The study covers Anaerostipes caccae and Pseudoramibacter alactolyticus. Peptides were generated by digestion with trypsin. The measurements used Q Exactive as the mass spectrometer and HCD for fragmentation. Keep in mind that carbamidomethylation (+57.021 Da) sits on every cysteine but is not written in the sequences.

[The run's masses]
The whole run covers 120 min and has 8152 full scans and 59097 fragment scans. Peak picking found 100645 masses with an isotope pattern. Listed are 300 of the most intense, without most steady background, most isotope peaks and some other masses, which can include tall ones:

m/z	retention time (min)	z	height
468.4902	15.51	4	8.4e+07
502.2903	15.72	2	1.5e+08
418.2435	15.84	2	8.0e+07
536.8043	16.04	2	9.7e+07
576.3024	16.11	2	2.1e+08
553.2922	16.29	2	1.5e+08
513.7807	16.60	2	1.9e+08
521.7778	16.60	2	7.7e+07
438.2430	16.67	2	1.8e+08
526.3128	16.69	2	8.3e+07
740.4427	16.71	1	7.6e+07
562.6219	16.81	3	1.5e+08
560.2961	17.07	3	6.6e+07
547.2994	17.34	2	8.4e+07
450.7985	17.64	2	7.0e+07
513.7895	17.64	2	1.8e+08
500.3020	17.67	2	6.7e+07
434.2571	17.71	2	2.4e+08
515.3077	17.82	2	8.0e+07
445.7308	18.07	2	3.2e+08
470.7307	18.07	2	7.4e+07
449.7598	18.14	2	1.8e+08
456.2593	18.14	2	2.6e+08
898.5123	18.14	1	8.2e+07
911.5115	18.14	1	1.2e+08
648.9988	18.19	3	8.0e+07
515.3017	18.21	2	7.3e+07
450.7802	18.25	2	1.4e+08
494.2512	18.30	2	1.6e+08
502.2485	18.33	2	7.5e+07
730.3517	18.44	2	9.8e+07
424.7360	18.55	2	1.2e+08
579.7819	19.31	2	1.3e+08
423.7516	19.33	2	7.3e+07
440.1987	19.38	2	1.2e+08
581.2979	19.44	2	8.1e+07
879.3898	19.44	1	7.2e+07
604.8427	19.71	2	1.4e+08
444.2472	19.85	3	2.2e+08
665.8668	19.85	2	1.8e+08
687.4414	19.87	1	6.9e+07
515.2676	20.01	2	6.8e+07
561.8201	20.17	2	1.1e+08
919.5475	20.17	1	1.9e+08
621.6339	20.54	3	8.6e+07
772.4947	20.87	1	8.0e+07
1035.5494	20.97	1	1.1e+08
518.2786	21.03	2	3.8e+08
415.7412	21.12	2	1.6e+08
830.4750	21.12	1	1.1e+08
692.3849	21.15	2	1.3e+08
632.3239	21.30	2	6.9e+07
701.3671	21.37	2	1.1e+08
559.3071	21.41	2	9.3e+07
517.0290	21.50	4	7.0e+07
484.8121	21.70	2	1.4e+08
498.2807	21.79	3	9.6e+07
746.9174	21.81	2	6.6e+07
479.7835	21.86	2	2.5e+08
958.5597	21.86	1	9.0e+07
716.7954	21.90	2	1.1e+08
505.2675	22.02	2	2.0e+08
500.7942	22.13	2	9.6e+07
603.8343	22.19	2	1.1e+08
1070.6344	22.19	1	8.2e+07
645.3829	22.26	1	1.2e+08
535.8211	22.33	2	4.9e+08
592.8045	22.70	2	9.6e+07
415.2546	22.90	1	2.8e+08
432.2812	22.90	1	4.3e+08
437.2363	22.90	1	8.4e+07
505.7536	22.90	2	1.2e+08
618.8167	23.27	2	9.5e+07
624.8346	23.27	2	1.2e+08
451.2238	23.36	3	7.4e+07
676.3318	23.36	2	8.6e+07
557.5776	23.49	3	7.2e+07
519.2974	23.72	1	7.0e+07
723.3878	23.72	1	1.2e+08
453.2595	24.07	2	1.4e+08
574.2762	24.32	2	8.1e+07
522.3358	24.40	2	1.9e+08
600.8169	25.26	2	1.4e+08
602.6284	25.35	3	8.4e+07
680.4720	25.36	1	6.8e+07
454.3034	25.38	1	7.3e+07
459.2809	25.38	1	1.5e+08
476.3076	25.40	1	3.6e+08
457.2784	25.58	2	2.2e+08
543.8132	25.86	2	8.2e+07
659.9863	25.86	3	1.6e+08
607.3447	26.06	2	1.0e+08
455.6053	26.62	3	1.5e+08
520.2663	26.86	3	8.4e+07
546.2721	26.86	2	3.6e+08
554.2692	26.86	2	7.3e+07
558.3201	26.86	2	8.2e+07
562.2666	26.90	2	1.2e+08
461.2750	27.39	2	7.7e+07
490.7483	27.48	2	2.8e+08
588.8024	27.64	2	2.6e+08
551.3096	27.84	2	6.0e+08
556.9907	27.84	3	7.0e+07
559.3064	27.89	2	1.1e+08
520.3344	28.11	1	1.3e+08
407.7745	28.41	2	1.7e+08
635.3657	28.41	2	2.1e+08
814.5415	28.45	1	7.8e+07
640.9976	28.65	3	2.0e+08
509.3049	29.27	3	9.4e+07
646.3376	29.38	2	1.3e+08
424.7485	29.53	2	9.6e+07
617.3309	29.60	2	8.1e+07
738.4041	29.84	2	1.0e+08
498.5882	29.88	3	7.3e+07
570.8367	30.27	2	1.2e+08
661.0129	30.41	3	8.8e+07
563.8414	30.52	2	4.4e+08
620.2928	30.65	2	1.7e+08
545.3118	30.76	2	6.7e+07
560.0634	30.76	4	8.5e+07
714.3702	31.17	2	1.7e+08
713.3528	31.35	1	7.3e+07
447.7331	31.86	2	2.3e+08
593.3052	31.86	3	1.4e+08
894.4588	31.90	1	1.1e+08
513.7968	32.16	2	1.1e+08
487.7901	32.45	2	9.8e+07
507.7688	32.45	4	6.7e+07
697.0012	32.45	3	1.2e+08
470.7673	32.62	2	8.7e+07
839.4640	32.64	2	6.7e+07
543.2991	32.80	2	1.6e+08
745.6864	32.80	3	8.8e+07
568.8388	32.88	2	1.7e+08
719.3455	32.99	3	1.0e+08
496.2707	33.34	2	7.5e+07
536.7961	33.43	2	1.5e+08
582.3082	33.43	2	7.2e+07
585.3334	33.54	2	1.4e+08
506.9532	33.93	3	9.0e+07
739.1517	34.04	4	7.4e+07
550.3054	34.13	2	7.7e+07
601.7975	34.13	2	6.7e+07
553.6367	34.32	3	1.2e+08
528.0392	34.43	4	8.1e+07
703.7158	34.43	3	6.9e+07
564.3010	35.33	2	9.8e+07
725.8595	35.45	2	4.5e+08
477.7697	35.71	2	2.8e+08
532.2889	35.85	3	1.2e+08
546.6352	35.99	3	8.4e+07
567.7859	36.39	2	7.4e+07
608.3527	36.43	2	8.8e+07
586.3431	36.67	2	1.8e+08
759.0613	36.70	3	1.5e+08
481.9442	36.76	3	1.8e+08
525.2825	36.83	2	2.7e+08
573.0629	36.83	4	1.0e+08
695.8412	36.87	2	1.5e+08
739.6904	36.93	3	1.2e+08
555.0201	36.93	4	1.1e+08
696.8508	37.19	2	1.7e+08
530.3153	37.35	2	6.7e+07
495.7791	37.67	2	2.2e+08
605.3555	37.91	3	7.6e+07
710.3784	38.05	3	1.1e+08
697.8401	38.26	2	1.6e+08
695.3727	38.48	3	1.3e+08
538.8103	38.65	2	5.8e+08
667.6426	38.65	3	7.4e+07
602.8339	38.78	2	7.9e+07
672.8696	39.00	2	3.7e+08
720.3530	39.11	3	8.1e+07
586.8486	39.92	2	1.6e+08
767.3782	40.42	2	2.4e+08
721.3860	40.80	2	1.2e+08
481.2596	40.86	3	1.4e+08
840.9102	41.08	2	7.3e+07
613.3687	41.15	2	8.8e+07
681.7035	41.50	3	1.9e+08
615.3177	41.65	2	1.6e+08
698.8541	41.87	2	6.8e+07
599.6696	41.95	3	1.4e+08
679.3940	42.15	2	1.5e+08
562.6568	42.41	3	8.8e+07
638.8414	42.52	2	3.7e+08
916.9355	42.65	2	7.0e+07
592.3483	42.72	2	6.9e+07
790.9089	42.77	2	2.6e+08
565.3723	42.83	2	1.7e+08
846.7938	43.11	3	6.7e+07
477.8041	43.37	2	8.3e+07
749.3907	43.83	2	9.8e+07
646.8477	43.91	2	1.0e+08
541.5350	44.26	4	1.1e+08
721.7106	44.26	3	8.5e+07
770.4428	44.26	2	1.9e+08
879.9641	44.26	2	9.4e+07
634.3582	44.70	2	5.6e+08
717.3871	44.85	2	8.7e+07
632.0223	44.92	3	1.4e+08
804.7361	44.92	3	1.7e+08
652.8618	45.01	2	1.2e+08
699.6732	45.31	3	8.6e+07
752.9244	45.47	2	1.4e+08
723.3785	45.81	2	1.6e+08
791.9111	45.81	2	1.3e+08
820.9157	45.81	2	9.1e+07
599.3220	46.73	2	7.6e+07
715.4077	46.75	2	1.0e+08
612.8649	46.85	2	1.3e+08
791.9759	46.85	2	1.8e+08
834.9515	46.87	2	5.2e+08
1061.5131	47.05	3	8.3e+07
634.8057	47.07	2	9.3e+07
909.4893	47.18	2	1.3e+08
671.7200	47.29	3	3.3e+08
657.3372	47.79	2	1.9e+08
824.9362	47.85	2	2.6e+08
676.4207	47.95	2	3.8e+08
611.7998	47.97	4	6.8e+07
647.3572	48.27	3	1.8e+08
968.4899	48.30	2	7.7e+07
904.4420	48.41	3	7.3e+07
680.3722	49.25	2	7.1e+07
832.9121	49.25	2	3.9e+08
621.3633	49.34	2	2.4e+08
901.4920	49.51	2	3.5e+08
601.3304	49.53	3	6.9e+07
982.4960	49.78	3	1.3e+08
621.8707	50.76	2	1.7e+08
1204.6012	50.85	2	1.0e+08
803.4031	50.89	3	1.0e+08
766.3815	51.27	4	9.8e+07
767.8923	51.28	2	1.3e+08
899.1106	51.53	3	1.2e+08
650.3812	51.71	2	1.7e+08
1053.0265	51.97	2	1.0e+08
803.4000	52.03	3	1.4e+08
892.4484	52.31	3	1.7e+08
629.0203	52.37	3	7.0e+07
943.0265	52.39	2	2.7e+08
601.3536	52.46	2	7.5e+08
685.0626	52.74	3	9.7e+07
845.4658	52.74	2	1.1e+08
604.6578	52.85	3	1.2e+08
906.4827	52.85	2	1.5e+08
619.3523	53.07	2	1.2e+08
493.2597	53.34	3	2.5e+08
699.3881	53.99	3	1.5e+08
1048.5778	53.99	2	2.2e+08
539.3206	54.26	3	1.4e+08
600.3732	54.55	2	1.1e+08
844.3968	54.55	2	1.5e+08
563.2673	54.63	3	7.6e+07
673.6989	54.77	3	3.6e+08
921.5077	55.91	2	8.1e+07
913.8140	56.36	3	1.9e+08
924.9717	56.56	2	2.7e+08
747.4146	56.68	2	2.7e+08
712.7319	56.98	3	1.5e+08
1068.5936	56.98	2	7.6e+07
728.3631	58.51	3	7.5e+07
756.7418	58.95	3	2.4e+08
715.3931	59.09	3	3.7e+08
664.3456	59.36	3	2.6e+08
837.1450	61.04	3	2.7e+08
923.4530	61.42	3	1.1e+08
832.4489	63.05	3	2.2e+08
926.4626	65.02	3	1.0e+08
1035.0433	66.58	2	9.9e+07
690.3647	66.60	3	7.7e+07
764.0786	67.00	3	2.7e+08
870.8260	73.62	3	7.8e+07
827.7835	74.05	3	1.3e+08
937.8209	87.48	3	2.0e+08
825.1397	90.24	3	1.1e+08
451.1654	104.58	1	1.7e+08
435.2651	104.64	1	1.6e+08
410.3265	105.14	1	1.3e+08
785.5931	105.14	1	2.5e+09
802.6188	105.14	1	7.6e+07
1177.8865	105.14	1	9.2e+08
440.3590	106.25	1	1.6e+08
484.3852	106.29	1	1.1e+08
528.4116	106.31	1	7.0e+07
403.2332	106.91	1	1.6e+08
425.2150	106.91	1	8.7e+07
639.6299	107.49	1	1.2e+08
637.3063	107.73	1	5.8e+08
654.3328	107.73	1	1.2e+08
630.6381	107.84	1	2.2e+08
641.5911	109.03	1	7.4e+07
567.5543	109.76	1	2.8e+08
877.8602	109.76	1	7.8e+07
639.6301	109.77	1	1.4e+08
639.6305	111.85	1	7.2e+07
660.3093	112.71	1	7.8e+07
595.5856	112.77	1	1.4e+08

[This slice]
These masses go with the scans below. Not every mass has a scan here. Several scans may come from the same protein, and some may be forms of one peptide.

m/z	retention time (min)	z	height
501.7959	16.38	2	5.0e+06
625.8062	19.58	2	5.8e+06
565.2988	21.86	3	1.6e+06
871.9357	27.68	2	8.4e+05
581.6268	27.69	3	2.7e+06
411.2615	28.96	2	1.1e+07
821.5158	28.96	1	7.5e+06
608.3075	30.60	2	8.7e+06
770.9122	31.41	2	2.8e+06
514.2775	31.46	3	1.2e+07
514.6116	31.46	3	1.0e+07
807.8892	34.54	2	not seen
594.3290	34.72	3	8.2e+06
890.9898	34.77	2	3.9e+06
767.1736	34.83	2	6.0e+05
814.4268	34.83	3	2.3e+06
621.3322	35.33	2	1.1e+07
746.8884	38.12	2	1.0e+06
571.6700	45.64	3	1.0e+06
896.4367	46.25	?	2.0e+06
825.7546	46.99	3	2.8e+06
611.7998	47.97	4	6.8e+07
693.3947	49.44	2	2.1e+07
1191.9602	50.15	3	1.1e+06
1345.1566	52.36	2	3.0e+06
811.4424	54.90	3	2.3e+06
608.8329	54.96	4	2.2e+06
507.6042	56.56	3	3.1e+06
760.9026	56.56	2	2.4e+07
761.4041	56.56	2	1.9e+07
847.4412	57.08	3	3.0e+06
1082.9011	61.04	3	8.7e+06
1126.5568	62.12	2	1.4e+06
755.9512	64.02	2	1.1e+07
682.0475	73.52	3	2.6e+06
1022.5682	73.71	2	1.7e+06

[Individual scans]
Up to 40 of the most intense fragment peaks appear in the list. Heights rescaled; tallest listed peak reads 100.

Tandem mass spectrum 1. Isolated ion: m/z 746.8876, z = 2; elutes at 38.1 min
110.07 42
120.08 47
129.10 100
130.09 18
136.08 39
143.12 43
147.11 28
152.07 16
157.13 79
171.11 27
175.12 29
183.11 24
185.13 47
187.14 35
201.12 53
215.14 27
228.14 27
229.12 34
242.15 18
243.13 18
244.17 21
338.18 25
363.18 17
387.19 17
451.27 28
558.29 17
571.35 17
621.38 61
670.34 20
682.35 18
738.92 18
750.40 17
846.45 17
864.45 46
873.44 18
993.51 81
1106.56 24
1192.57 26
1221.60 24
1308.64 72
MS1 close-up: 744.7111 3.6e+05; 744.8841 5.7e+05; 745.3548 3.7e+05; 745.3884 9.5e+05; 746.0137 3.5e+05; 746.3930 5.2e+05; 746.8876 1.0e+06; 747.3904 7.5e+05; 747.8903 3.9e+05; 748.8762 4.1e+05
Peak annotations: 175.12 [y1], 338.18 [y2], 451.27 [y3], 621.38 [y5], 750.40 [y6], 864.45 [y7], 993.51 [y8], 1221.60 [y10], 1308.64 [y11], 185.13 [b2], 387.19 [b4], 846.45 [y7-18], 157.13 [a2], 244.17 [a3], 143.12 [int. GI-28], 171.11 [int. GI], 183.11 [int. LS-18], 201.12 [int. LS], 215.14 [int. LE-28], 229.12 [int. DL], 243.13 [int. LE], 136.08 [immonium Y]
Putative IDs:
1. ALSDLENEGIIYR: 99%
From: UbiC transcription regulator-associated domain protein (ANACAC_03346, B0MI92, Anaerostipes caccae)

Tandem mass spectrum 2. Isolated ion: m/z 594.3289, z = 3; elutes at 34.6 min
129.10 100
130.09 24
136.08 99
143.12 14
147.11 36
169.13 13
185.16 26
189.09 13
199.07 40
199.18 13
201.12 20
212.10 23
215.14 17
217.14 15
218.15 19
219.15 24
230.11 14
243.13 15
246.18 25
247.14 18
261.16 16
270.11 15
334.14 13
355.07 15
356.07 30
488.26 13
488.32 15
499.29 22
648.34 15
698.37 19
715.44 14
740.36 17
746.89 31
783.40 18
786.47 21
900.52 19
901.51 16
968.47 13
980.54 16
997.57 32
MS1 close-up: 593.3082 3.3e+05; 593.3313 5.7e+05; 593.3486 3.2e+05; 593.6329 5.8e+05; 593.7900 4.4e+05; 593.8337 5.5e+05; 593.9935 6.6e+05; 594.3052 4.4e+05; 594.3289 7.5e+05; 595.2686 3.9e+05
Peak annotations: 147.11 [y1], 246.18 [y2], 715.44 [y6], 786.47 [y7], 900.52 [y8], 997.57 [y9], 499.29 [y9^2], 783.40 [b6], 129.10 [y1-18], 130.09 [y1-17], 980.54 [y9-17], 136.08 [immonium Y]
Putative IDs:
1. YKVTQYPNANLLEVK at M+1: 99%
From: Pyridine nucleotide-disulfide oxidoreductase (ANACAC_01731, B0MDT8, Anaerostipes caccae)

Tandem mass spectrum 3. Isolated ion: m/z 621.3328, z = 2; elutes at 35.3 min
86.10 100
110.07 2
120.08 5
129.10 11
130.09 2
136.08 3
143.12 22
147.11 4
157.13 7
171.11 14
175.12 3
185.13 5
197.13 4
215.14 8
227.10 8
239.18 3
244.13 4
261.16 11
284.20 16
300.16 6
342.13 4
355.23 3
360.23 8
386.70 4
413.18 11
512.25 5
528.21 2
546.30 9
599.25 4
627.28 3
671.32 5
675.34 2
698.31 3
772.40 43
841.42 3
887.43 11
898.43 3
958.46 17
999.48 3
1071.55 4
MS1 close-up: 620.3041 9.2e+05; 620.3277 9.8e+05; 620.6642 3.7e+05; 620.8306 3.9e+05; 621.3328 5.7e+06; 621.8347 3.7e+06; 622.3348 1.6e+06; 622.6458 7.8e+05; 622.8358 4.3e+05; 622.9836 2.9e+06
Peak annotations: 147.11 [y1], 261.16 [y2], 360.23 [y3], 546.30 [y4], 675.34 [y5], 772.40 [y6], 386.70 [y6^2], 887.43 [y7], 958.46 [y8], 1071.55 [y9], 171.11 [b2], 284.20 [b3], 355.23 [b4], 129.10 [y1-18], 130.09 [y1-17], 244.13 [y2-17], 143.12 [a2], 157.13 [int. IA-28], 185.13 [int. IA], 227.10 [int. PE], 300.16 [int. IAD], 342.13 [int. DPE], 413.18 [int. PEW], 512.25 [int. PEWV], 528.21 [int. DPEW], 86.10 [immonium L/I]
Putative IDs:
1. GLIADPEWVNK: 99%
From: Pyridine nucleotide-disulfide oxidoreductase (ANACAC_01731, B0MDT8, Anaerostipes caccae)

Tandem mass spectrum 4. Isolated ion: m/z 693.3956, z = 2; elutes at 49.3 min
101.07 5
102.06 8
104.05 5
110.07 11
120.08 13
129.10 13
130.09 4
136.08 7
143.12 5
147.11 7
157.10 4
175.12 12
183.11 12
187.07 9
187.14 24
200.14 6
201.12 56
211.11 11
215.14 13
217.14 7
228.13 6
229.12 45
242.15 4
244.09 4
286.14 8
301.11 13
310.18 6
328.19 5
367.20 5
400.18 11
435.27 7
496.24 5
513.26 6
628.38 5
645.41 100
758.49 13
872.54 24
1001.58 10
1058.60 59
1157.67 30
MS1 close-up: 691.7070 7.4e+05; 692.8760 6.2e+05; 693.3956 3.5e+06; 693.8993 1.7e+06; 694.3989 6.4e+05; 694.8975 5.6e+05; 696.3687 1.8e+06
Peak annotations: 175.12 [y1], 435.27 [y3], 645.41 [y5], 758.49 [y6], 872.54 [y7], 1001.58 [y8], 1058.60 [y9], 1157.67 [y10], 229.12 [b2], 328.19 [b3], 628.38 [y5-17], 211.11 [b2-18], 310.18 [b3-18], 367.20 [b4-18], 496.24 [b5-18], 102.06 [a1], 201.12 [a2], 129.10 [int. VG-28], 157.10 [int. VG], 187.07 [int. GE], 200.14 [int. NI-28], 228.13 [int. NI], 244.09 [int. EN], 286.14 [int. VGE], 301.11 [int. GEN], 400.18 [int. VGEN], 120.08 [immonium F]
Putative IDs:
1. EVVGENIPIFLR: 99%
From: Pyridine nucleotide-disulfide oxidoreductase (ANACAC_01731, B0MDT8, Anaerostipes caccae)

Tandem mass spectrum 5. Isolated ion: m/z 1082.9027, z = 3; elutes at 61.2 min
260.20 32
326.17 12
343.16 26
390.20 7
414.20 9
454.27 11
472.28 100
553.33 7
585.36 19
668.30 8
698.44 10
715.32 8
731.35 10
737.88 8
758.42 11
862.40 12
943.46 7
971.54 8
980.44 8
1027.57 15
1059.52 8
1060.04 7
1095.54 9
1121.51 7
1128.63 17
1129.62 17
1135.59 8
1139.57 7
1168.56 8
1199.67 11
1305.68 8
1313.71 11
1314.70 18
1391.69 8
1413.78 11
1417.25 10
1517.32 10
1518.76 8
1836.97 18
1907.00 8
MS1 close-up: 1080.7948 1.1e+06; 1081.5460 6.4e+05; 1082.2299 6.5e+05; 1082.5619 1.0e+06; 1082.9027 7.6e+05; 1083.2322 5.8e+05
Peak annotations: 260.20 [y2], 472.28 [y4], 585.36 [y5], 698.44 [y6], 1027.57 [y10], 1128.63 [y11], 1199.67 [y12], 1313.71 [y13], 1836.97 [y18], 343.16 [b3], 414.20 [b4], 715.32 [b7], 862.40 [b8], 454.27 [y4-18], 943.46 [b9-18], 326.17 [int. PDI], 1314.70 [y13 iso1]
Putative IDs:
1. NVEATAEFVDGFKPDIVVNATGSNALLPDIK at M+2: 65%
2. NVEATAEFVDGFKPDIVVN[+0.9840]ATGSNALLPDIK at M+1: 25%
The 1 Da shift has two readings: isotope or deamidation.
From: Pyridine nucleotide-disulfide oxidoreductase (ANACAC_01731, B0MDT8, Anaerostipes caccae)

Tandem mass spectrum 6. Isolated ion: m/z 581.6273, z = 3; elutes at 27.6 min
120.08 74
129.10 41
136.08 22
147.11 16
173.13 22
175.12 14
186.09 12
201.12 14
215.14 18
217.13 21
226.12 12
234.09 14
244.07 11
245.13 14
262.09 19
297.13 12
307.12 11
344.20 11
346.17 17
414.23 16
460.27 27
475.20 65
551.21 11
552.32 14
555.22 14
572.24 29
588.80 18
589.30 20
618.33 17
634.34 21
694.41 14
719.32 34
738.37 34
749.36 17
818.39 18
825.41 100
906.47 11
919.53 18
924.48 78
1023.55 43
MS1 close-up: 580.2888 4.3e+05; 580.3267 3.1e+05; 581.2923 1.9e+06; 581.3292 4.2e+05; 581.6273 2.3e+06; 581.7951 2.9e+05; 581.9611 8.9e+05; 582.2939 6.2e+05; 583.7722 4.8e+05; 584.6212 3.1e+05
Peak annotations: 147.11 [y1], 552.32 [y4], 738.37 [y6], 825.41 [y7], 924.48 [y8], 1023.55 [y9], 634.34 [y11^2], 262.09 [b2], 475.20 [b4], 572.24 [b5], 719.32 [b6], 818.39 [b7], 129.10 [y1-18], 906.47 [y8-18], 244.07 [b2-18], 555.22 [b5-17], 234.09 [a2], 173.13 [int. TV-28], 201.12 [int. TV], 217.13 [int. PF-28], 245.13 [int. PF], 344.20 [int. PFV], 120.08 [immonium F], 136.08 [immonium Y]
Putative IDs:
1. CTVNPFVVSGENYKK at M+1: 99%
From: Pyridine nucleotide-disulfide oxidoreductase (ANACAC_01731, B0MDT8, Anaerostipes caccae)

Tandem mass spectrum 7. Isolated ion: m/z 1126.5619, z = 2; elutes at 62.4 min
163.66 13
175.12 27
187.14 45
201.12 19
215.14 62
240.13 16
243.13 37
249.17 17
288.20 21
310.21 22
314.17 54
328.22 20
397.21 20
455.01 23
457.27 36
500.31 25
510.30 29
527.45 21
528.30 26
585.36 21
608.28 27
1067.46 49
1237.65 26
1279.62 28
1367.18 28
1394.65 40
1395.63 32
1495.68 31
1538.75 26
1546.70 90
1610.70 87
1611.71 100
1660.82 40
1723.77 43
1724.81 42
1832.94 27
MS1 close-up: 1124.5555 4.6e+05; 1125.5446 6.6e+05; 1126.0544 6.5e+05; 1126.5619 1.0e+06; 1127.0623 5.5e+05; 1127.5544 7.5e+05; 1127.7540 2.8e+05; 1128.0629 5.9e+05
Peak annotations: no assignments
Putative IDs: not identified

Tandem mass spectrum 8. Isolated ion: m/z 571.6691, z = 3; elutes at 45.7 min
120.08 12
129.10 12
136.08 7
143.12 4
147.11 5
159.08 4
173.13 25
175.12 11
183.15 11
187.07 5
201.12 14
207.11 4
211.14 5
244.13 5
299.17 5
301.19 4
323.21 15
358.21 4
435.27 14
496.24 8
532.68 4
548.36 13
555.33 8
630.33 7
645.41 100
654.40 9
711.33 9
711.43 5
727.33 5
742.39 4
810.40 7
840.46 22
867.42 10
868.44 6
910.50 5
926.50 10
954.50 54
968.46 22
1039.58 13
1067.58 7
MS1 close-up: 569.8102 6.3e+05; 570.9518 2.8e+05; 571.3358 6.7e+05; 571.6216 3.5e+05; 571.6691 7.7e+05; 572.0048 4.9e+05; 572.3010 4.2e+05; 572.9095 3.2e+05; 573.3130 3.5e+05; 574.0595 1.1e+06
Peak annotations: 175.12 [y1], 435.27 [y3], 548.36 [y4], 645.41 [y5], 323.21 [y5^2], 555.33 [b5], 654.40 [b6], 711.43 [b7], 840.46 [b8], 954.50 [b9], 1067.58 [b10], 143.12 [a2], 159.08 [int. GE-28], 183.15 [int. IP-28], 187.07 [int. GE], 211.14 [int. IP], 358.21 [int. PIF], 120.08 [immonium F]
Putative IDs:
1. AVREVVGENIPIFLR at M+1: 99%
From: Pyridine nucleotide-disulfide oxidoreductase (ANACAC_01731, B0MDT8, Anaerostipes caccae)

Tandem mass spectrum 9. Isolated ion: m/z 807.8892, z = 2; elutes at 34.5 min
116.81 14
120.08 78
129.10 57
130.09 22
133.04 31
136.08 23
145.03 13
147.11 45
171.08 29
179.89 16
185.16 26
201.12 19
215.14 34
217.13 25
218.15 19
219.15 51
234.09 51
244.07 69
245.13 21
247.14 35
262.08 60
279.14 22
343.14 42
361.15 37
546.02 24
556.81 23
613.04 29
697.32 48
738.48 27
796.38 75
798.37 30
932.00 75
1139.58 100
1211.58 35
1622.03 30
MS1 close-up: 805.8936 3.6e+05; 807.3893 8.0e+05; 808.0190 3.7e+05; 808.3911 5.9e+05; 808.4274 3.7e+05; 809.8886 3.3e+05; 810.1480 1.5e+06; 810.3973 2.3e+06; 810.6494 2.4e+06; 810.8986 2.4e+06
Peak annotations: 147.11 [y1], 697.32 [y6], 796.38 [y7], 1139.58 [y10], 262.08 [b2], 361.15 [b3], 129.10 [y1-18], 130.09 [y1-17], 244.07 [b2-18], 343.14 [b3-18], 133.04 [a1], 234.09 [a2], 798.37 [precursor-18^2], 201.12 [int. TV], 217.13 [int. PF-28], 219.15 [int. FV-28], 245.13 [int. PF], 247.14 [int. FV], 120.08 [immonium F], 136.08 [immonium Y]
Putative IDs:
1. CTVNPFVVSGENYK at M+1: 90%
From: Pyridine nucleotide-disulfide oxidoreductase (ANACAC_01731, B0MDT8, Anaerostipes caccae)

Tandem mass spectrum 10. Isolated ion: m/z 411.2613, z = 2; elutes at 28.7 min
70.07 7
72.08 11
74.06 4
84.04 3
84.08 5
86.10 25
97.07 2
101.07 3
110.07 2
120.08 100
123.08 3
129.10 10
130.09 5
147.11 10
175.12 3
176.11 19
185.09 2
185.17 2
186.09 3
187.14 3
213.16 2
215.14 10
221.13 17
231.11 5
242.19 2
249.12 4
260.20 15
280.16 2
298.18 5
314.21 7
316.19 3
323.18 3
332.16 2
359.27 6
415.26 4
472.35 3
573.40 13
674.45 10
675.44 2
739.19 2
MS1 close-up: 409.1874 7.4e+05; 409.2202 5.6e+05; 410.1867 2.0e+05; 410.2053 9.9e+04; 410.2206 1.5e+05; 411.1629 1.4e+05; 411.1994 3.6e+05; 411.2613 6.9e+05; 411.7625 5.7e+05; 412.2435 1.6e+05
Peak annotations: 147.11 [y1], 260.20 [y2], 359.27 [y3], 472.35 [y4], 573.40 [y5], 674.45 [y6], 249.12 [b2], 129.10 [y1-18], 130.09 [y1-17], 242.19 [y2-18], 231.11 [b2-18], 332.16 [b3-18], 221.13 [a2], 185.17 [int. LV-28], 187.14 [int. TL-28], 213.16 [int. LV], 215.14 [int. TL], 298.18 [int. TTL-18], 314.21 [int. TLV], 316.19 [int. TTL], 415.26 [int. TTLV], 72.08 [immonium V], 74.06 [immonium T], 84.08 [immonium K-17], 86.10 [immonium L/I], 120.08 [immonium F]
Putative IDs:
1. FTTLVLK: 99%
From: Pyridine nucleotide-disulfide oxidoreductase (ANACAC_01731, B0MDT8, Anaerostipes caccae)

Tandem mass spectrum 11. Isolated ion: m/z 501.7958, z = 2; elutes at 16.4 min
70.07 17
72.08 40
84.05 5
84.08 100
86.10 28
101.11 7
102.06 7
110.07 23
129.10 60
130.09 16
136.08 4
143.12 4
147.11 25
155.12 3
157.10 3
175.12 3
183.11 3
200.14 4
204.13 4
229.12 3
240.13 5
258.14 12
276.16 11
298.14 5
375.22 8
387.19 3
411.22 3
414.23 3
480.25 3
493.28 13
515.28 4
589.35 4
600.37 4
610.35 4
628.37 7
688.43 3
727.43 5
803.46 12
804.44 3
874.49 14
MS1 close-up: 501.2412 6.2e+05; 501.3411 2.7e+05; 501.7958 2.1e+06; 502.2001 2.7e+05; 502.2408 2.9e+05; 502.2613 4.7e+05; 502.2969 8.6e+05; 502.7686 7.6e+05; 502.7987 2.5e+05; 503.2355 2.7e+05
Peak annotations: 147.11 [y1], 276.16 [y2], 375.22 [y3], 589.35 [y5], 688.43 [y6], 803.46 [y7], 874.49 [y8], 200.14 [b2], 414.23 [b4], 515.28 [b5], 258.14 [b5^2], 628.37 [b6], 727.43 [b7], 129.10 [y1-18], 130.09 [y1-17], 183.11 [b2-17], 298.14 [b3-17], 610.35 [b6-18], 101.11 [a1], 600.37 [a6], 493.28 [precursor-17^2], 229.12 [int. VE], 387.19 [int. ADVT], 72.08 [immonium V], 84.05 [immonium E-18], 84.08 [immonium K-17], 86.10 [immonium L/I], 102.06 [immonium E]
Putative IDs:
1. KADVTIVEK: 99%
From: Pyridine nucleotide-disulfide oxidoreductase (ANACAC_01731, B0MDT8, Anaerostipes caccae)

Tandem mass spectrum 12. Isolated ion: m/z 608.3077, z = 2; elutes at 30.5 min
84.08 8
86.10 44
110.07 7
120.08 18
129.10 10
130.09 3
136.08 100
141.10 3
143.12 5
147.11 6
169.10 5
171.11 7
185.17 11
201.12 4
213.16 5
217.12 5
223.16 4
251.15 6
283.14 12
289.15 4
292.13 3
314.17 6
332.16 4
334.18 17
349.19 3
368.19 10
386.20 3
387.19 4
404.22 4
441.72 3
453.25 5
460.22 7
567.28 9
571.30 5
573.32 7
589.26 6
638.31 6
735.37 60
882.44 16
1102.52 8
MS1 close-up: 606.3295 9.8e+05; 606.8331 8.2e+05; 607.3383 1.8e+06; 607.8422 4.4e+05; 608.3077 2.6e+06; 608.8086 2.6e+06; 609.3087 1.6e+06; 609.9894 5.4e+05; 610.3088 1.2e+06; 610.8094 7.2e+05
Peak annotations: 147.11 [y1], 404.22 [y3], 567.28 [y4], 638.31 [y5], 735.37 [y6], 368.19 [y6^2], 882.44 [y7], 441.72 [y7^2], 1102.52 [y9], 171.11 [b2], 334.18 [b3], 129.10 [y1-18], 130.09 [y1-17], 386.20 [y3-18], 387.19 [y3-17], 143.12 [a2], 141.10 [int. PA-28], 169.10 [int. PA], 292.13 [int. YQ], 332.16 [int. PAY], 460.22 [int. PAYQ], 84.08 [immonium K-17], 86.10 [immonium L/I], 120.08 [immonium F], 136.08 [immonium Y]
Putative IDs:
1. LGYFPAYQEK: 99%
From: Pyridine nucleotide-disulfide oxidoreductase (ANACAC_01731, B0MDT8, Anaerostipes caccae)

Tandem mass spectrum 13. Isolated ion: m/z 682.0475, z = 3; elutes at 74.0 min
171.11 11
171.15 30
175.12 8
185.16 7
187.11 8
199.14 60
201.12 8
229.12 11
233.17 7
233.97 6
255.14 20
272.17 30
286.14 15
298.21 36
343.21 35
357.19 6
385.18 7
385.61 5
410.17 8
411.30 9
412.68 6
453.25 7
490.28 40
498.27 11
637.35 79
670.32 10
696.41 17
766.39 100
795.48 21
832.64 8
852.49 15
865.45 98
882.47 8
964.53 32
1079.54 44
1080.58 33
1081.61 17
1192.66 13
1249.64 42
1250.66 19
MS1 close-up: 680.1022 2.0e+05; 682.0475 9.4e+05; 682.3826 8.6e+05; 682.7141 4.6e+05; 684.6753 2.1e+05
Peak annotations: 175.12 [y1], 272.17 [y2], 343.21 [y3], 490.28 [y4], 637.35 [y5], 766.39 [y6], 865.45 [y7], 964.53 [y8], 1079.54 [y9], 1192.66 [y10], 1249.64 [y11], 199.14 [b2], 298.21 [b3], 411.30 [b4], 696.41 [b8], 795.48 [b9], 852.49 [b10], 255.14 [y2-17], 171.15 [a2], 171.11 [int. IG], 201.12 [int. LD-28], 229.12 [int. LD], 286.14 [int. GLD]
Putative IDs:
1. VVVIGGGNVGLDVVEFFAPR: 99%
From: Pyridine nucleotide-disulfide oxidoreductase (ANACAC_01731, B0MDT8, Anaerostipes caccae)

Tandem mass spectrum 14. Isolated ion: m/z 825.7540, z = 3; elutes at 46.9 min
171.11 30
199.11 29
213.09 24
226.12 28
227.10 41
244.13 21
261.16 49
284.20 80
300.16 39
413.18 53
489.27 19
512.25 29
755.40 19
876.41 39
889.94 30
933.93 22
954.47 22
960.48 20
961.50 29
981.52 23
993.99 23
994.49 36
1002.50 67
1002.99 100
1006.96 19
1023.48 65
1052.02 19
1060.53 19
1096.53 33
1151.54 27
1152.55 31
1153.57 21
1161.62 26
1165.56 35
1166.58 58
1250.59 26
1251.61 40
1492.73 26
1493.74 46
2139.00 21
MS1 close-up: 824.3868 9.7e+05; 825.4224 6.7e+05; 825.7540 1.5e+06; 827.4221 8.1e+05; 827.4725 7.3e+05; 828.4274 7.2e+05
Peak annotations: 261.16 [y2], 489.27 [y4], 876.41 [y8], 1023.48 [y9], 1151.54 [y10], 1250.59 [y11], 1493.74 [y13], 889.94 [y15^2], 954.47 [y16^2], 1002.99 [y17^2], 1152.55 [y20^2], 171.11 [b2], 284.20 [b3], 981.52 [b9], 1096.53 [b10], 244.13 [y2-17], 993.99 [y17-18^2], 994.49 [y17-17^2], 199.11 [int. PE-28], 213.09 [int. DP], 227.10 [int. PE], 300.16 [int. IAD], 413.18 [int. PEW], 512.25 [int. PEWV]
Putative IDs:
1. GLIADPEWVN[+0.9840]KVQFGNTDDINK at M+1: 70%
2. GLIADPEWVNKVQFGNTDDINK at M+2: 20%
The 1 Da shift has two readings: isotope or deamidation.
From: Pyridine nucleotide-disulfide oxidoreductase (ANACAC_01731, B0MDT8, Anaerostipes caccae)

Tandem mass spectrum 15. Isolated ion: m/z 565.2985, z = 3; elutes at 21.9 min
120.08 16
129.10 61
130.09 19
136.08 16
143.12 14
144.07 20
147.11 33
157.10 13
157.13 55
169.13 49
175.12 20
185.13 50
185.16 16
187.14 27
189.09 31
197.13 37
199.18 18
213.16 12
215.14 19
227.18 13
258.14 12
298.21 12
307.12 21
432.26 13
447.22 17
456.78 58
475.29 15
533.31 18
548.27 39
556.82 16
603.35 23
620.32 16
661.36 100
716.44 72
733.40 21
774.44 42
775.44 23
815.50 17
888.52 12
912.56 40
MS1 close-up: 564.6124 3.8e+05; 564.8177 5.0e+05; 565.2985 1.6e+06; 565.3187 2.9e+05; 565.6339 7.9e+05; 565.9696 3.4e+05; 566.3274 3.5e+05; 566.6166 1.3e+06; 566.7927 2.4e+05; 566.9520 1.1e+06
Peak annotations: no assignments
Putative IDs: unassigned

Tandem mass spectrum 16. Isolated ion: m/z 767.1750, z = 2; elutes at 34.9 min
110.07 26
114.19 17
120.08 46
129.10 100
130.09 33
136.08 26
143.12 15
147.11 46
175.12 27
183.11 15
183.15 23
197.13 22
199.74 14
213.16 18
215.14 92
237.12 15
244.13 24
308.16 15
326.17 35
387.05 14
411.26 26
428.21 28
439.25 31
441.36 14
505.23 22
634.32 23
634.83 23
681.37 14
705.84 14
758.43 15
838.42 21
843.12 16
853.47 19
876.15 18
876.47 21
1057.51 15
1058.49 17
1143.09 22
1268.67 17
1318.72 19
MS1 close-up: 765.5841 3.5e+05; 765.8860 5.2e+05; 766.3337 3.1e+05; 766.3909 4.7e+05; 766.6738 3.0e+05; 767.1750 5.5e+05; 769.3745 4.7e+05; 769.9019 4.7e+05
Peak annotations: no assignments
Putative IDs: unknown

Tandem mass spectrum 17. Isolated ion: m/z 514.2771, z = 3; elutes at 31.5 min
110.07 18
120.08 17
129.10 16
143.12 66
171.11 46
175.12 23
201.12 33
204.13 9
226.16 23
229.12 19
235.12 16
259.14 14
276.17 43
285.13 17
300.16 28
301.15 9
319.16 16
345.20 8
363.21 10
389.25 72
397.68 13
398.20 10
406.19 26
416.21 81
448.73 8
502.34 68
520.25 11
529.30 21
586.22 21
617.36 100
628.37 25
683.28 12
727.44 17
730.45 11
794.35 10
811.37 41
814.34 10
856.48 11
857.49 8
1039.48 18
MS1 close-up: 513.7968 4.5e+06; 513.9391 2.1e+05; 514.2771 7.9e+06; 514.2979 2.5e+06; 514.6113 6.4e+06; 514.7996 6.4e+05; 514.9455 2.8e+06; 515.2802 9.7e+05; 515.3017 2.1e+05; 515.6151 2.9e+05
Peak annotations: 175.12 [y1], 276.17 [y2], 389.25 [y3], 502.34 [y4], 617.36 [y5], 730.45 [y6], 226.16 [b2], 363.21 [b3], 811.37 [b7], 406.19 [b7^2], 1039.48 [b9], 520.25 [b9^2], 259.14 [y2-17], 345.20 [b3-18], 794.35 [b7-17], 397.68 [b7-17^2], 201.12 [int. DL-28], 229.12 [int. DL], 235.12 [int. PH], 285.13 [int. HF], 683.28 [int. PHFGED], 110.07 [immonium H], 120.08 [immonium F]
Putative IDs:
1. KPHFGEDLDLITR: 99%
From: Pyridine nucleotide-disulfide oxidoreductase (ANACAC_01731, B0MDT8, Anaerostipes caccae)

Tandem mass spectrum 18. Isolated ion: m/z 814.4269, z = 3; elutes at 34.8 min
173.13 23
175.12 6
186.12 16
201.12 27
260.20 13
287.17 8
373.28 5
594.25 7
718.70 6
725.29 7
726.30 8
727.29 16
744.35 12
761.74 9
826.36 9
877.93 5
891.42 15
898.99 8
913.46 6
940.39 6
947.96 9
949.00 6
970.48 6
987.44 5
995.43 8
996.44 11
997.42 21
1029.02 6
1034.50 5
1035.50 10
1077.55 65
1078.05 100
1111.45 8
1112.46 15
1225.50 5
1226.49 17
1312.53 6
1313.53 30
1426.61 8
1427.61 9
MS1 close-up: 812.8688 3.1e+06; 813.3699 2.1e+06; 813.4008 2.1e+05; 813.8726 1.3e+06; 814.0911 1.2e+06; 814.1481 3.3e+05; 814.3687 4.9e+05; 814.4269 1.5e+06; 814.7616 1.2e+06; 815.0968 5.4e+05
Peak annotations: 260.20 [y2], 373.28 [y3], 949.00 [y17^2], 1029.02 [y18^2], 1077.55 [y19^2], 718.70 [y19^3], 287.17 [b3], 1034.50 [b19^2], 1078.05 [y19^2 iso1]
Putative IDs:
1. TGKPCTAEGNIREPEIANEILK at M+1: 60%
From: Pyridine nucleotide-disulfide oxidoreductase (ANACAC_01731, B0MDT8, Anaerostipes caccae), if the peptide is right

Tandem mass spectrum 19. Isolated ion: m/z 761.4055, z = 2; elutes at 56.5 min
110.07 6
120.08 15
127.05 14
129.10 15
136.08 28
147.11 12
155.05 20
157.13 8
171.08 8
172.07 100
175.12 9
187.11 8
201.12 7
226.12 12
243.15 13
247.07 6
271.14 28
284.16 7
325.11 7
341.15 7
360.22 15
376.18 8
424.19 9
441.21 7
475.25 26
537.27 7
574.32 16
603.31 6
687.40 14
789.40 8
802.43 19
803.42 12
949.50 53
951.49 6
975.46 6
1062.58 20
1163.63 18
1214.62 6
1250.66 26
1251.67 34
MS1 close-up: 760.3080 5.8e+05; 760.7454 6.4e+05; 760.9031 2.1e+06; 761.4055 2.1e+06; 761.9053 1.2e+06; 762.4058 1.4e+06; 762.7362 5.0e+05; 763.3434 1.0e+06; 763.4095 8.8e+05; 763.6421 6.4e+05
Peak annotations: 147.11 [y1], 360.22 [y3], 475.25 [y4], 574.32 [y5], 687.40 [y6], 802.43 [y7], 949.50 [y8], 1062.58 [y9], 1163.63 [y10], 1250.66 [y11], 172.07 [b2], 271.14 [b3], 129.10 [y1-18], 155.05 [b2-17], 341.15 [b4-17], 441.21 [b5-18], 243.15 [a3], 187.11 [int. VS], 376.18 [int. IFD], 120.08 [immonium F], 1251.67 [y11 iso1]
Putative IDs:
1. GNVSTIFDLVDNVK at M+1: 99%
From: Pyridine nucleotide-disulfide oxidoreductase (ANACAC_01731, B0MDT8, Anaerostipes caccae)

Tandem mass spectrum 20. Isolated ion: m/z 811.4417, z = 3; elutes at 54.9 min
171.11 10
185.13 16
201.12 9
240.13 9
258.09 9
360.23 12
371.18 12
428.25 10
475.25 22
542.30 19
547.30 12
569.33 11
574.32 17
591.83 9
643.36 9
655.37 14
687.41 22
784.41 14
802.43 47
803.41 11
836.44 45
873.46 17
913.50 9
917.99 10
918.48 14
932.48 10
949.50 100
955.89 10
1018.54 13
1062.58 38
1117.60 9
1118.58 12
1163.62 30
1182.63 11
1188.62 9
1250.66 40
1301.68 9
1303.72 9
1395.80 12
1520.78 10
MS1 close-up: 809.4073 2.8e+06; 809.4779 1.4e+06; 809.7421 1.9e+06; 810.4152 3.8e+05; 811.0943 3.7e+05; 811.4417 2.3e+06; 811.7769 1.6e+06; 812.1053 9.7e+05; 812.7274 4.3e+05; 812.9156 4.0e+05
Peak annotations: 360.23 [y3], 475.25 [y4], 574.32 [y5], 687.41 [y6], 802.43 [y7], 949.50 [y8], 1062.58 [y9], 1163.62 [y10], 1250.66 [y11], 1520.78 [y14], 171.11 [b2], 428.25 [b4], 542.30 [b5], 655.37 [b6], 784.41 [b7], 1182.63 [b11], 591.83 [b11^2], 873.46 [b16^2], 932.48 [y8-17]
Putative IDs:
1. GLKENLEKGNVSTIFDLVDNVK: 99%
From: Pyridine nucleotide-disulfide oxidoreductase (ANACAC_01731, B0MDT8, Anaerostipes caccae)

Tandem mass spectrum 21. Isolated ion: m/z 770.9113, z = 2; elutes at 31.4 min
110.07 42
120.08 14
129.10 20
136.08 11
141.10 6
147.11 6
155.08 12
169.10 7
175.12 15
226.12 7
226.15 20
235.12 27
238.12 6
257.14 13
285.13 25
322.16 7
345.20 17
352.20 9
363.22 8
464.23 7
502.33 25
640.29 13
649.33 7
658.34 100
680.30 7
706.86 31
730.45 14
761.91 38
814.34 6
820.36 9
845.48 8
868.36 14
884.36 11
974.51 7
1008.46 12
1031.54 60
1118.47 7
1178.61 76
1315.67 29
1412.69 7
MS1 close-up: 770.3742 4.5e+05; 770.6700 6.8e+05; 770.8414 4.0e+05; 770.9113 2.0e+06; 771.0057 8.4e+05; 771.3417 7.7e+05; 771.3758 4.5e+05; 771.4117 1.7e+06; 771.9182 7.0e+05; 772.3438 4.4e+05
Same neutral mass as scan 17, in a different charge state and at about the same time. Recurring here: that scan's b2, b3, y1, y4 and y6.
Peak annotations: 175.12 [y1], 502.33 [y4], 730.45 [y6], 845.48 [y7], 974.51 [y8], 1031.54 [y9], 1178.61 [y10], 1315.67 [y11], 658.34 [y11^2], 706.86 [y12^2], 226.15 [b2], 363.22 [b3], 649.33 [y11-18^2], 345.20 [b3-18], 761.91 [precursor-18^2], 235.12 [int. PH], 257.14 [int. HF-28], 285.13 [int. HF], 110.07 [immonium H], 120.08 [immonium F]
Putative IDs:
1. KPHFGEDLDLITR: 99%
From: Pyridine nucleotide-disulfide oxidoreductase (ANACAC_01731, B0MDT8, Anaerostipes caccae)

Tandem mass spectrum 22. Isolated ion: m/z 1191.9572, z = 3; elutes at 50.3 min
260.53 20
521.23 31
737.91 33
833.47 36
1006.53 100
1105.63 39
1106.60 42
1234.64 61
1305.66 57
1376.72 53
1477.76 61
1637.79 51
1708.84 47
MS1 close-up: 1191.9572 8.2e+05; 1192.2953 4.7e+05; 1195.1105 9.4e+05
Peak annotations: 1006.53 [y9], 1234.64 [y11], 1305.66 [y12], 1376.72 [y13], 1477.76 [y14], 1637.79 [y15], 1708.84 [y16]
Putative IDs:
1. IKKPCNVVVIGGGTAGLEAACTAAEVGCSTVLIEK at M+1: 35%
2. IKKPCN[+0.9840]VVVIGGGTAGLEAACTAAEVGCSTVLIEK: 25%
The 1 Da shift has two readings: isotope or deamidation.
From: Pyridine nucleotide-disulfide oxidoreductase (ANACAC_01731, B0MDT8, Anaerostipes caccae), if the peptide is right

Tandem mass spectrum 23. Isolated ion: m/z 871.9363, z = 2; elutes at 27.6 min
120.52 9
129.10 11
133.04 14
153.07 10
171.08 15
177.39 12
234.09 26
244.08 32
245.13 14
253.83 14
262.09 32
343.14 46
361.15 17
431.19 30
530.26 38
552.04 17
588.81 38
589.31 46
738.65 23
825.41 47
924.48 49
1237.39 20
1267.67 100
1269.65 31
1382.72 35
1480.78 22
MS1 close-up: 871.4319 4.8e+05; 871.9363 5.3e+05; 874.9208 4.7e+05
Peak annotations: 825.41 [y7], 924.48 [y8], 1267.67 [y11], 1480.78 [y13], 262.09 [b2], 361.15 [b3], 129.10 [y1-18], 244.08 [b2-18], 343.14 [b3-18], 133.04 [a1], 234.09 [a2], 245.13 [int. PF]
Putative IDs:
1. CTVNPFVVSGENYKK at M+1: 90%
From: Pyridine nucleotide-disulfide oxidoreductase (ANACAC_01731, B0MDT8, Anaerostipes caccae)

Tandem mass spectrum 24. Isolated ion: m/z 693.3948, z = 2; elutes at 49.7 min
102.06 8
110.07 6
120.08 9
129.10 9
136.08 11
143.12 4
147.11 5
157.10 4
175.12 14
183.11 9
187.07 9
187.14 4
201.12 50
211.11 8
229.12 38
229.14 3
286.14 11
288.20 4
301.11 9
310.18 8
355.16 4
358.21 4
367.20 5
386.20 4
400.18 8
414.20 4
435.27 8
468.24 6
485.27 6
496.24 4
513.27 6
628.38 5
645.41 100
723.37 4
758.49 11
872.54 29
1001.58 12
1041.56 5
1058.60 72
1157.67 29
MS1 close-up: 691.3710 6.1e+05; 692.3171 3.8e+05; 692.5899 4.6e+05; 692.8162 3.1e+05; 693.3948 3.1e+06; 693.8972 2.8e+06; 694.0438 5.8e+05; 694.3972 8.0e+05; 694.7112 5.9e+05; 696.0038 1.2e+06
The same precursor as scan 4 and at about the same time. Recurring here: scan 4's y1, y3, y5, y6, y7, y8, y9 and y10.
Peak annotations: 175.12 [y1], 288.20 [y2], 435.27 [y3], 645.41 [y5], 758.49 [y6], 872.54 [y7], 1001.58 [y8], 1058.60 [y9], 1157.67 [y10], 229.12 [b2], 628.38 [y5-17], 211.11 [b2-18], 310.18 [b3-18], 367.20 [b4-18], 496.24 [b5-18], 723.37 [b7-18], 102.06 [a1], 201.12 [a2], 129.10 [int. VG-28], 157.10 [int. VG], 187.07 [int. GE], 286.14 [int. VGE], 301.11 [int. GEN], 358.21 [int. PIF], 400.18 [int. VGEN], 414.20 [int. GENI], 120.08 [immonium F]
Putative IDs:
1. EVVGENIPIFLR: 99%
From: Pyridine nucleotide-disulfide oxidoreductase (ANACAC_01731, B0MDT8, Anaerostipes caccae)

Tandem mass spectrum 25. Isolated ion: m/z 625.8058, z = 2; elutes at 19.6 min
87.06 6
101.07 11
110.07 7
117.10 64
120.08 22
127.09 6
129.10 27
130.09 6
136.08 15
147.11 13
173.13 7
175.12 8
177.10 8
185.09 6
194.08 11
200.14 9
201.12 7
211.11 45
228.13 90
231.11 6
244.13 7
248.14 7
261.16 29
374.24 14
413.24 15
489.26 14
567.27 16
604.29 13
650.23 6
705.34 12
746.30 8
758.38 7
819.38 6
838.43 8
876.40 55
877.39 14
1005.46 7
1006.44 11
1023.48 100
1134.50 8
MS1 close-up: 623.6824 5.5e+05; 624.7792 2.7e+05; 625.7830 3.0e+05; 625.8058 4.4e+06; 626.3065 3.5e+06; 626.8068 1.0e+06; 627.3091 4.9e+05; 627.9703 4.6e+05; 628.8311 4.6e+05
Peak annotations: 147.11 [y1], 261.16 [y2], 374.24 [y3], 489.26 [y4], 604.29 [y5], 705.34 [y6], 819.38 [y7], 876.40 [y8], 1023.48 [y9], 228.13 [b2], 129.10 [y1-18], 130.09 [y1-17], 244.13 [y2-17], 1005.46 [y9-18], 1006.44 [y9-17], 1134.50 [y10-17], 567.27 [y10-18^2], 211.11 [b2-17], 200.14 [a2], 87.06 [immonium N], 101.07 [immonium Q], 120.08 [immonium F]
Putative IDs:
1. VQFGNTDDINK: 99%
From: Pyridine nucleotide-disulfide oxidoreductase (ANACAC_01731, B0MDT8, Anaerostipes caccae)

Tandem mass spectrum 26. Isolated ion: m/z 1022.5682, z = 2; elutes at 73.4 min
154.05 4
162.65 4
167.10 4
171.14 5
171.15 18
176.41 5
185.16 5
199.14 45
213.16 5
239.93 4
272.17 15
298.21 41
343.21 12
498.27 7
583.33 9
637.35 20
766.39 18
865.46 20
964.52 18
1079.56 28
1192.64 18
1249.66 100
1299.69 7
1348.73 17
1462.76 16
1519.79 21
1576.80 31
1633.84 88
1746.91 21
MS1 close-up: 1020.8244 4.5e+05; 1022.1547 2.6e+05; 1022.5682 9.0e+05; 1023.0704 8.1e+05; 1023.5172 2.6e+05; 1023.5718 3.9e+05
The same neutral mass as scan 13, in a different charge state. Shared peaks include scan 13's y3, y5, y6, y7, y8, y9, y10 and y11.
Peak annotations: 272.17 [y2], 343.21 [y3], 637.35 [y5], 766.39 [y6], 865.46 [y7], 964.52 [y8], 1079.56 [y9], 1192.64 [y10], 1249.66 [y11], 1348.73 [y12], 1462.76 [y13], 1519.79 [y14], 1576.80 [y15], 1633.84 [y16], 1746.91 [y17], 199.14 [b2], 298.21 [b3], 171.15 [a2], 185.16 [int. VI-28], 213.16 [int. VI]
Putative IDs:
1. VVVIGGGNVGLDVVEFFAPR: 99%
From: Pyridine nucleotide-disulfide oxidoreductase (ANACAC_01731, B0MDT8, Anaerostipes caccae)

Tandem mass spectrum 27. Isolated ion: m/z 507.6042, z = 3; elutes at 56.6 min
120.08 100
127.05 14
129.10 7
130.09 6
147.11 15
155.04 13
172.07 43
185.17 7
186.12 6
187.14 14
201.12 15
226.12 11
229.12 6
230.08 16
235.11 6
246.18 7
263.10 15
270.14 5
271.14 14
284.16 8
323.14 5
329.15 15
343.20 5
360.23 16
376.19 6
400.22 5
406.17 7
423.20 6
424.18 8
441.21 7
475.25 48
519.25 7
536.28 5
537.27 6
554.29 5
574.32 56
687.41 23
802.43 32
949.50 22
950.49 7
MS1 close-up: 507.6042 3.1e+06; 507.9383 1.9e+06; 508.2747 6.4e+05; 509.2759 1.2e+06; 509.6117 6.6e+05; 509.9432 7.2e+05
Relative to scan 20, the neutral mass is about 911.51 Da lighter. Shared peaks include that scan's y3, y4, y5, y6, y7 and y8.
Peak annotations: 147.11 [y1], 246.18 [y2], 360.23 [y3], 475.25 [y4], 574.32 [y5], 687.41 [y6], 802.43 [y7], 949.50 [y8], 172.07 [b2], 271.14 [b3], 129.10 [y1-18], 130.09 [y1-17], 343.20 [y3-17], 155.04 [b2-17], 441.21 [b5-18], 554.29 [b6-18], 201.12 [int. DL-28], 229.12 [int. DL], 230.08 [int. DN], 235.11 [int. FD-28], 263.10 [int. FD], 329.15 [int. VDN], 376.19 [int. IFD], 120.08 [immonium F]
Putative IDs:
1. GNVSTIFDLVDNVK: 99%
From: Pyridine nucleotide-disulfide oxidoreductase (ANACAC_01731, B0MDT8, Anaerostipes caccae)

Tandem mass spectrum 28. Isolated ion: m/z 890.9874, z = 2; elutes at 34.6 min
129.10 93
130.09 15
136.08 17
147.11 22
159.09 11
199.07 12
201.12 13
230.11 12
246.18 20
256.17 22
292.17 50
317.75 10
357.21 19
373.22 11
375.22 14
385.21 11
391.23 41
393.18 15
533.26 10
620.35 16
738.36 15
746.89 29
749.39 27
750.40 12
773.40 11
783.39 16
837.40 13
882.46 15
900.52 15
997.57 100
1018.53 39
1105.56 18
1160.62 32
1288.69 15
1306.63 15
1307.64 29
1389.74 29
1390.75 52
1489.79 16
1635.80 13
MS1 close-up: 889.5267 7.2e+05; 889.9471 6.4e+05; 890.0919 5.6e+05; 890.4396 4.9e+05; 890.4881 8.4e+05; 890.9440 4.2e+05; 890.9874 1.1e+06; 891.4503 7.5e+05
Peak annotations: 147.11 [y1], 246.18 [y2], 375.22 [y3], 900.52 [y8], 997.57 [y9], 1160.62 [y10], 1288.69 [y11], 1389.74 [y12], 292.17 [b2], 391.23 [b3], 620.35 [b5], 783.39 [b6], 533.26 [b9^2], 129.10 [y1-18], 130.09 [y1-17], 357.21 [y3-18], 373.22 [b3-18], 201.12 [int. VT], 230.11 [int. TQ], 393.18 [int. TQY], 136.08 [immonium Y], 1390.75 [y12 iso1]
Putative IDs:
1. YKVTQYPNANLLEVK at M+1: 99%
From: Pyridine nucleotide-disulfide oxidoreductase (ANACAC_01731, B0MDT8, Anaerostipes caccae)

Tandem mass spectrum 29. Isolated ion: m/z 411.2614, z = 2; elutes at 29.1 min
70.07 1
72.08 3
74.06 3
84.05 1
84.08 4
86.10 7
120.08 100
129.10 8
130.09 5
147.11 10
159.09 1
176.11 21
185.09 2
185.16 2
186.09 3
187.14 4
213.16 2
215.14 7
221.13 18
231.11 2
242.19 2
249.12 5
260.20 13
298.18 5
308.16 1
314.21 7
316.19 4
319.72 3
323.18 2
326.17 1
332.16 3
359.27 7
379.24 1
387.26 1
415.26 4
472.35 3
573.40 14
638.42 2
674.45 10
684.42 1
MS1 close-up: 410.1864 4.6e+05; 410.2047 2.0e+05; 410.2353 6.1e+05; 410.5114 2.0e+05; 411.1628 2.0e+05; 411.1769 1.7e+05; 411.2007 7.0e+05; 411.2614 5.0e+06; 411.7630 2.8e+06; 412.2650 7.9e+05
Same precursor as scan 10 and at about the same time. Recurring here: scan 10's b2, y1, y2, y3, y4, y5 and y6.
Peak annotations: 147.11 [y1], 260.20 [y2], 359.27 [y3], 472.35 [y4], 573.40 [y5], 674.45 [y6], 249.12 [b2], 129.10 [y1-18], 130.09 [y1-17], 242.19 [y2-18], 231.11 [b2-18], 332.16 [b3-18], 221.13 [a2], 185.16 [int. LV-28], 187.14 [int. TL-28], 213.16 [int. LV], 215.14 [int. TL], 298.18 [int. TTL-18], 314.21 [int. TLV], 316.19 [int. TTL], 415.26 [int. TTLV], 72.08 [immonium V], 74.06 [immonium T], 84.08 [immonium K-17], 86.10 [immonium L/I], 120.08 [immonium F]
Putative IDs:
1. FTTLVLK: 99%
From: Pyridine nucleotide-disulfide oxidoreductase (ANACAC_01731, B0MDT8, Anaerostipes caccae)

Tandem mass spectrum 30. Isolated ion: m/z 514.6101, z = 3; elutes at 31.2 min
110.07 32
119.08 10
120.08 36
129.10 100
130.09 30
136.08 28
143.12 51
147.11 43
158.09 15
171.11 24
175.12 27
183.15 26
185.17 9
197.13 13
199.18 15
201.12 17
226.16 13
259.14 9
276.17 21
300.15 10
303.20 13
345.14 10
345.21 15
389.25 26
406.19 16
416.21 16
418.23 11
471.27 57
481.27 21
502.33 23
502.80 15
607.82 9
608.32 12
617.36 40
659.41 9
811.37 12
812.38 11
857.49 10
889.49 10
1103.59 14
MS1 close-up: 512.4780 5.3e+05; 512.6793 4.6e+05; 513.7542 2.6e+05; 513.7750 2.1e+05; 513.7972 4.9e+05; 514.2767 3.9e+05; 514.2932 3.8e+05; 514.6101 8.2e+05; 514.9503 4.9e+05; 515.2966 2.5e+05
Peak annotations: 175.12 [y1], 276.17 [y2], 389.25 [y3], 502.33 [y4], 617.36 [y5], 226.16 [b2], 811.37 [b7], 406.19 [b7^2], 158.09 [y1-17], 259.14 [y2-17], 110.07 [immonium H], 120.08 [immonium F]
Putative IDs:
1. KPHFGEDLDLITR at M+1: 99%
From: Pyridine nucleotide-disulfide oxidoreductase (ANACAC_01731, B0MDT8, Anaerostipes caccae)

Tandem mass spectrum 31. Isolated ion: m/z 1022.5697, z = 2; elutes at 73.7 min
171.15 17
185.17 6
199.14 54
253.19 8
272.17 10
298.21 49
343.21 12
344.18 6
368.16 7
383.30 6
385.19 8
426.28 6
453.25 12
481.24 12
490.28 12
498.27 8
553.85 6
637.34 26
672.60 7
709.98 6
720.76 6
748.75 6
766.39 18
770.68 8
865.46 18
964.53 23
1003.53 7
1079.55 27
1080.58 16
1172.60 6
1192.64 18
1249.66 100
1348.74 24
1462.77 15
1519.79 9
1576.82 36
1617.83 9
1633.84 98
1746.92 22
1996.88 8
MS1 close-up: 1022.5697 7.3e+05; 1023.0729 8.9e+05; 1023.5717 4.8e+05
The same precursor as scan 26 and at about the same time. Shared peaks include that scan's y10, y11, y12, y13, y14, y15, y16 and y17.
Peak annotations: 272.17 [y2], 343.21 [y3], 490.28 [y4], 637.34 [y5], 766.39 [y6], 865.46 [y7], 964.53 [y8], 1079.55 [y9], 1192.64 [y10], 1249.66 [y11], 1348.74 [y12], 1462.77 [y13], 1519.79 [y14], 1576.82 [y15], 1633.84 [y16], 1746.92 [y17], 199.14 [b2], 298.21 [b3], 171.15 [a2]
Putative IDs:
1. VVVIGGGNVGLDVVEFFAPR: 99%
From: Pyridine nucleotide-disulfide oxidoreductase (ANACAC_01731, B0MDT8, Anaerostipes caccae)

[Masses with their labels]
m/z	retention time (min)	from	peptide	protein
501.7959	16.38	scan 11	KADVTIVEK	Pyridine nucleotide-disulfide oxidoreductase (B0MDT8)
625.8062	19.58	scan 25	VQFGNTDDINK	Pyridine nucleotide-disulfide oxidoreductase (B0MDT8)
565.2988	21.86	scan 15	unassigned	-
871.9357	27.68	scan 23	CTVNPFVVSGENYKK at M+1	Pyridine nucleotide-disulfide oxidoreductase (B0MDT8)
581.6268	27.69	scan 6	CTVNPFVVSGENYKK at M+1	Pyridine nucleotide-disulfide oxidoreductase (B0MDT8)
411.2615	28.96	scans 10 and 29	FTTLVLK	Pyridine nucleotide-disulfide oxidoreductase (B0MDT8)
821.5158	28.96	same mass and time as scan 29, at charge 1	FTTLVLK	Pyridine nucleotide-disulfide oxidoreductase (B0MDT8)
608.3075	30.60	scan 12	LGYFPAYQEK	Pyridine nucleotide-disulfide oxidoreductase (B0MDT8)
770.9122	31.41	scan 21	KPHFGEDLDLITR	Pyridine nucleotide-disulfide oxidoreductase (B0MDT8)
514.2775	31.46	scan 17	KPHFGEDLDLITR	Pyridine nucleotide-disulfide oxidoreductase (B0MDT8)
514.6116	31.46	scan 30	KPHFGEDLDLITR at M+1	Pyridine nucleotide-disulfide oxidoreductase (B0MDT8)
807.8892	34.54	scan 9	CTVNPFVVSGENYK at M+1	Pyridine nucleotide-disulfide oxidoreductase (B0MDT8)
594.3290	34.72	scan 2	YKVTQYPNANLLEVK at M+1	Pyridine nucleotide-disulfide oxidoreductase (B0MDT8)
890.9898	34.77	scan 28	YKVTQYPNANLLEVK at M+1	Pyridine nucleotide-disulfide oxidoreductase (B0MDT8)
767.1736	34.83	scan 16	unassigned	-
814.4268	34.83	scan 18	TGKPCTAEGNIREPEIANEILK at M+1 (uncertain)	Pyridine nucleotide-disulfide oxidoreductase (B0MDT8), if the peptide is right
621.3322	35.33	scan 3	GLIADPEWVNK	Pyridine nucleotide-disulfide oxidoreductase (B0MDT8)
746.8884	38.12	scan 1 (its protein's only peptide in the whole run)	ALSDLENEGIIYR	UbiC transcription regulator-associated domain protein (B0MI92) (rests on one peptide)
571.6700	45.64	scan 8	AVREVVGENIPIFLR at M+1	Pyridine nucleotide-disulfide oxidoreductase (B0MDT8)
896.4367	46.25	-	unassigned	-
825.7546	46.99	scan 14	GLIADPEWVN[+0.9840]KVQFGNTDDINK at M+1 (uncertain)	Pyridine nucleotide-disulfide oxidoreductase (B0MDT8)
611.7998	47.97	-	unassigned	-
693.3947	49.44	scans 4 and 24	EVVGENIPIFLR	Pyridine nucleotide-disulfide oxidoreductase (B0MDT8)
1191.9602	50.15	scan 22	IKKPCNVVVIGGGTAGLEAACTAAEVGCSTVLIEK at M+1 (only a guess)	Pyridine nucleotide-disulfide oxidoreductase (B0MDT8), if the peptide is right
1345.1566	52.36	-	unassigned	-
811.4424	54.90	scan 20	GLKENLEKGNVSTIFDLVDNVK	Pyridine nucleotide-disulfide oxidoreductase (B0MDT8)
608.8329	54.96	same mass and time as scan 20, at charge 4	GLKENLEKGNVSTIFDLVDNVK	Pyridine nucleotide-disulfide oxidoreductase (B0MDT8)
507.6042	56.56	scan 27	GNVSTIFDLVDNVK	Pyridine nucleotide-disulfide oxidoreductase (B0MDT8)
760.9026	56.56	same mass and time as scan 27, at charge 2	GNVSTIFDLVDNVK	Pyridine nucleotide-disulfide oxidoreductase (B0MDT8)
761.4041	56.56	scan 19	GNVSTIFDLVDNVK at M+1	Pyridine nucleotide-disulfide oxidoreductase (B0MDT8)
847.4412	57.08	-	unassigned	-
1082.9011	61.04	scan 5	NVEATAEFVDGFKPDIVVNATGSNALLPDIK at M+2 (uncertain)	Pyridine nucleotide-disulfide oxidoreductase (B0MDT8)
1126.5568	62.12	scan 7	unassigned	-
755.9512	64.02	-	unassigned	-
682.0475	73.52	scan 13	VVVIGGGNVGLDVVEFFAPR	Pyridine nucleotide-disulfide oxidoreductase (B0MDT8)
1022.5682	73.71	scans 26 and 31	VVVIGGGNVGLDVVEFFAPR	Pyridine nucleotide-disulfide oxidoreductase (B0MDT8)

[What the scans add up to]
- Scans 2, 3, 4, 5, 6, 8, 9, 10, 11, 12, 13, 14, 17, 19, 20, 21, 23, 24, 25, 26, 27, 28, 29, 30 and 31: 16 peptides of Pyridine nucleotide-disulfide oxidoreductase (ANACAC_01731, B0MDT8, Anaerostipes caccae). These scans cover residues 208-229, 327-348, 367-381, 438-447, 460-512, 524-565 and 575-589 of its 668 residues. Scans 18 and 22 may belong here too.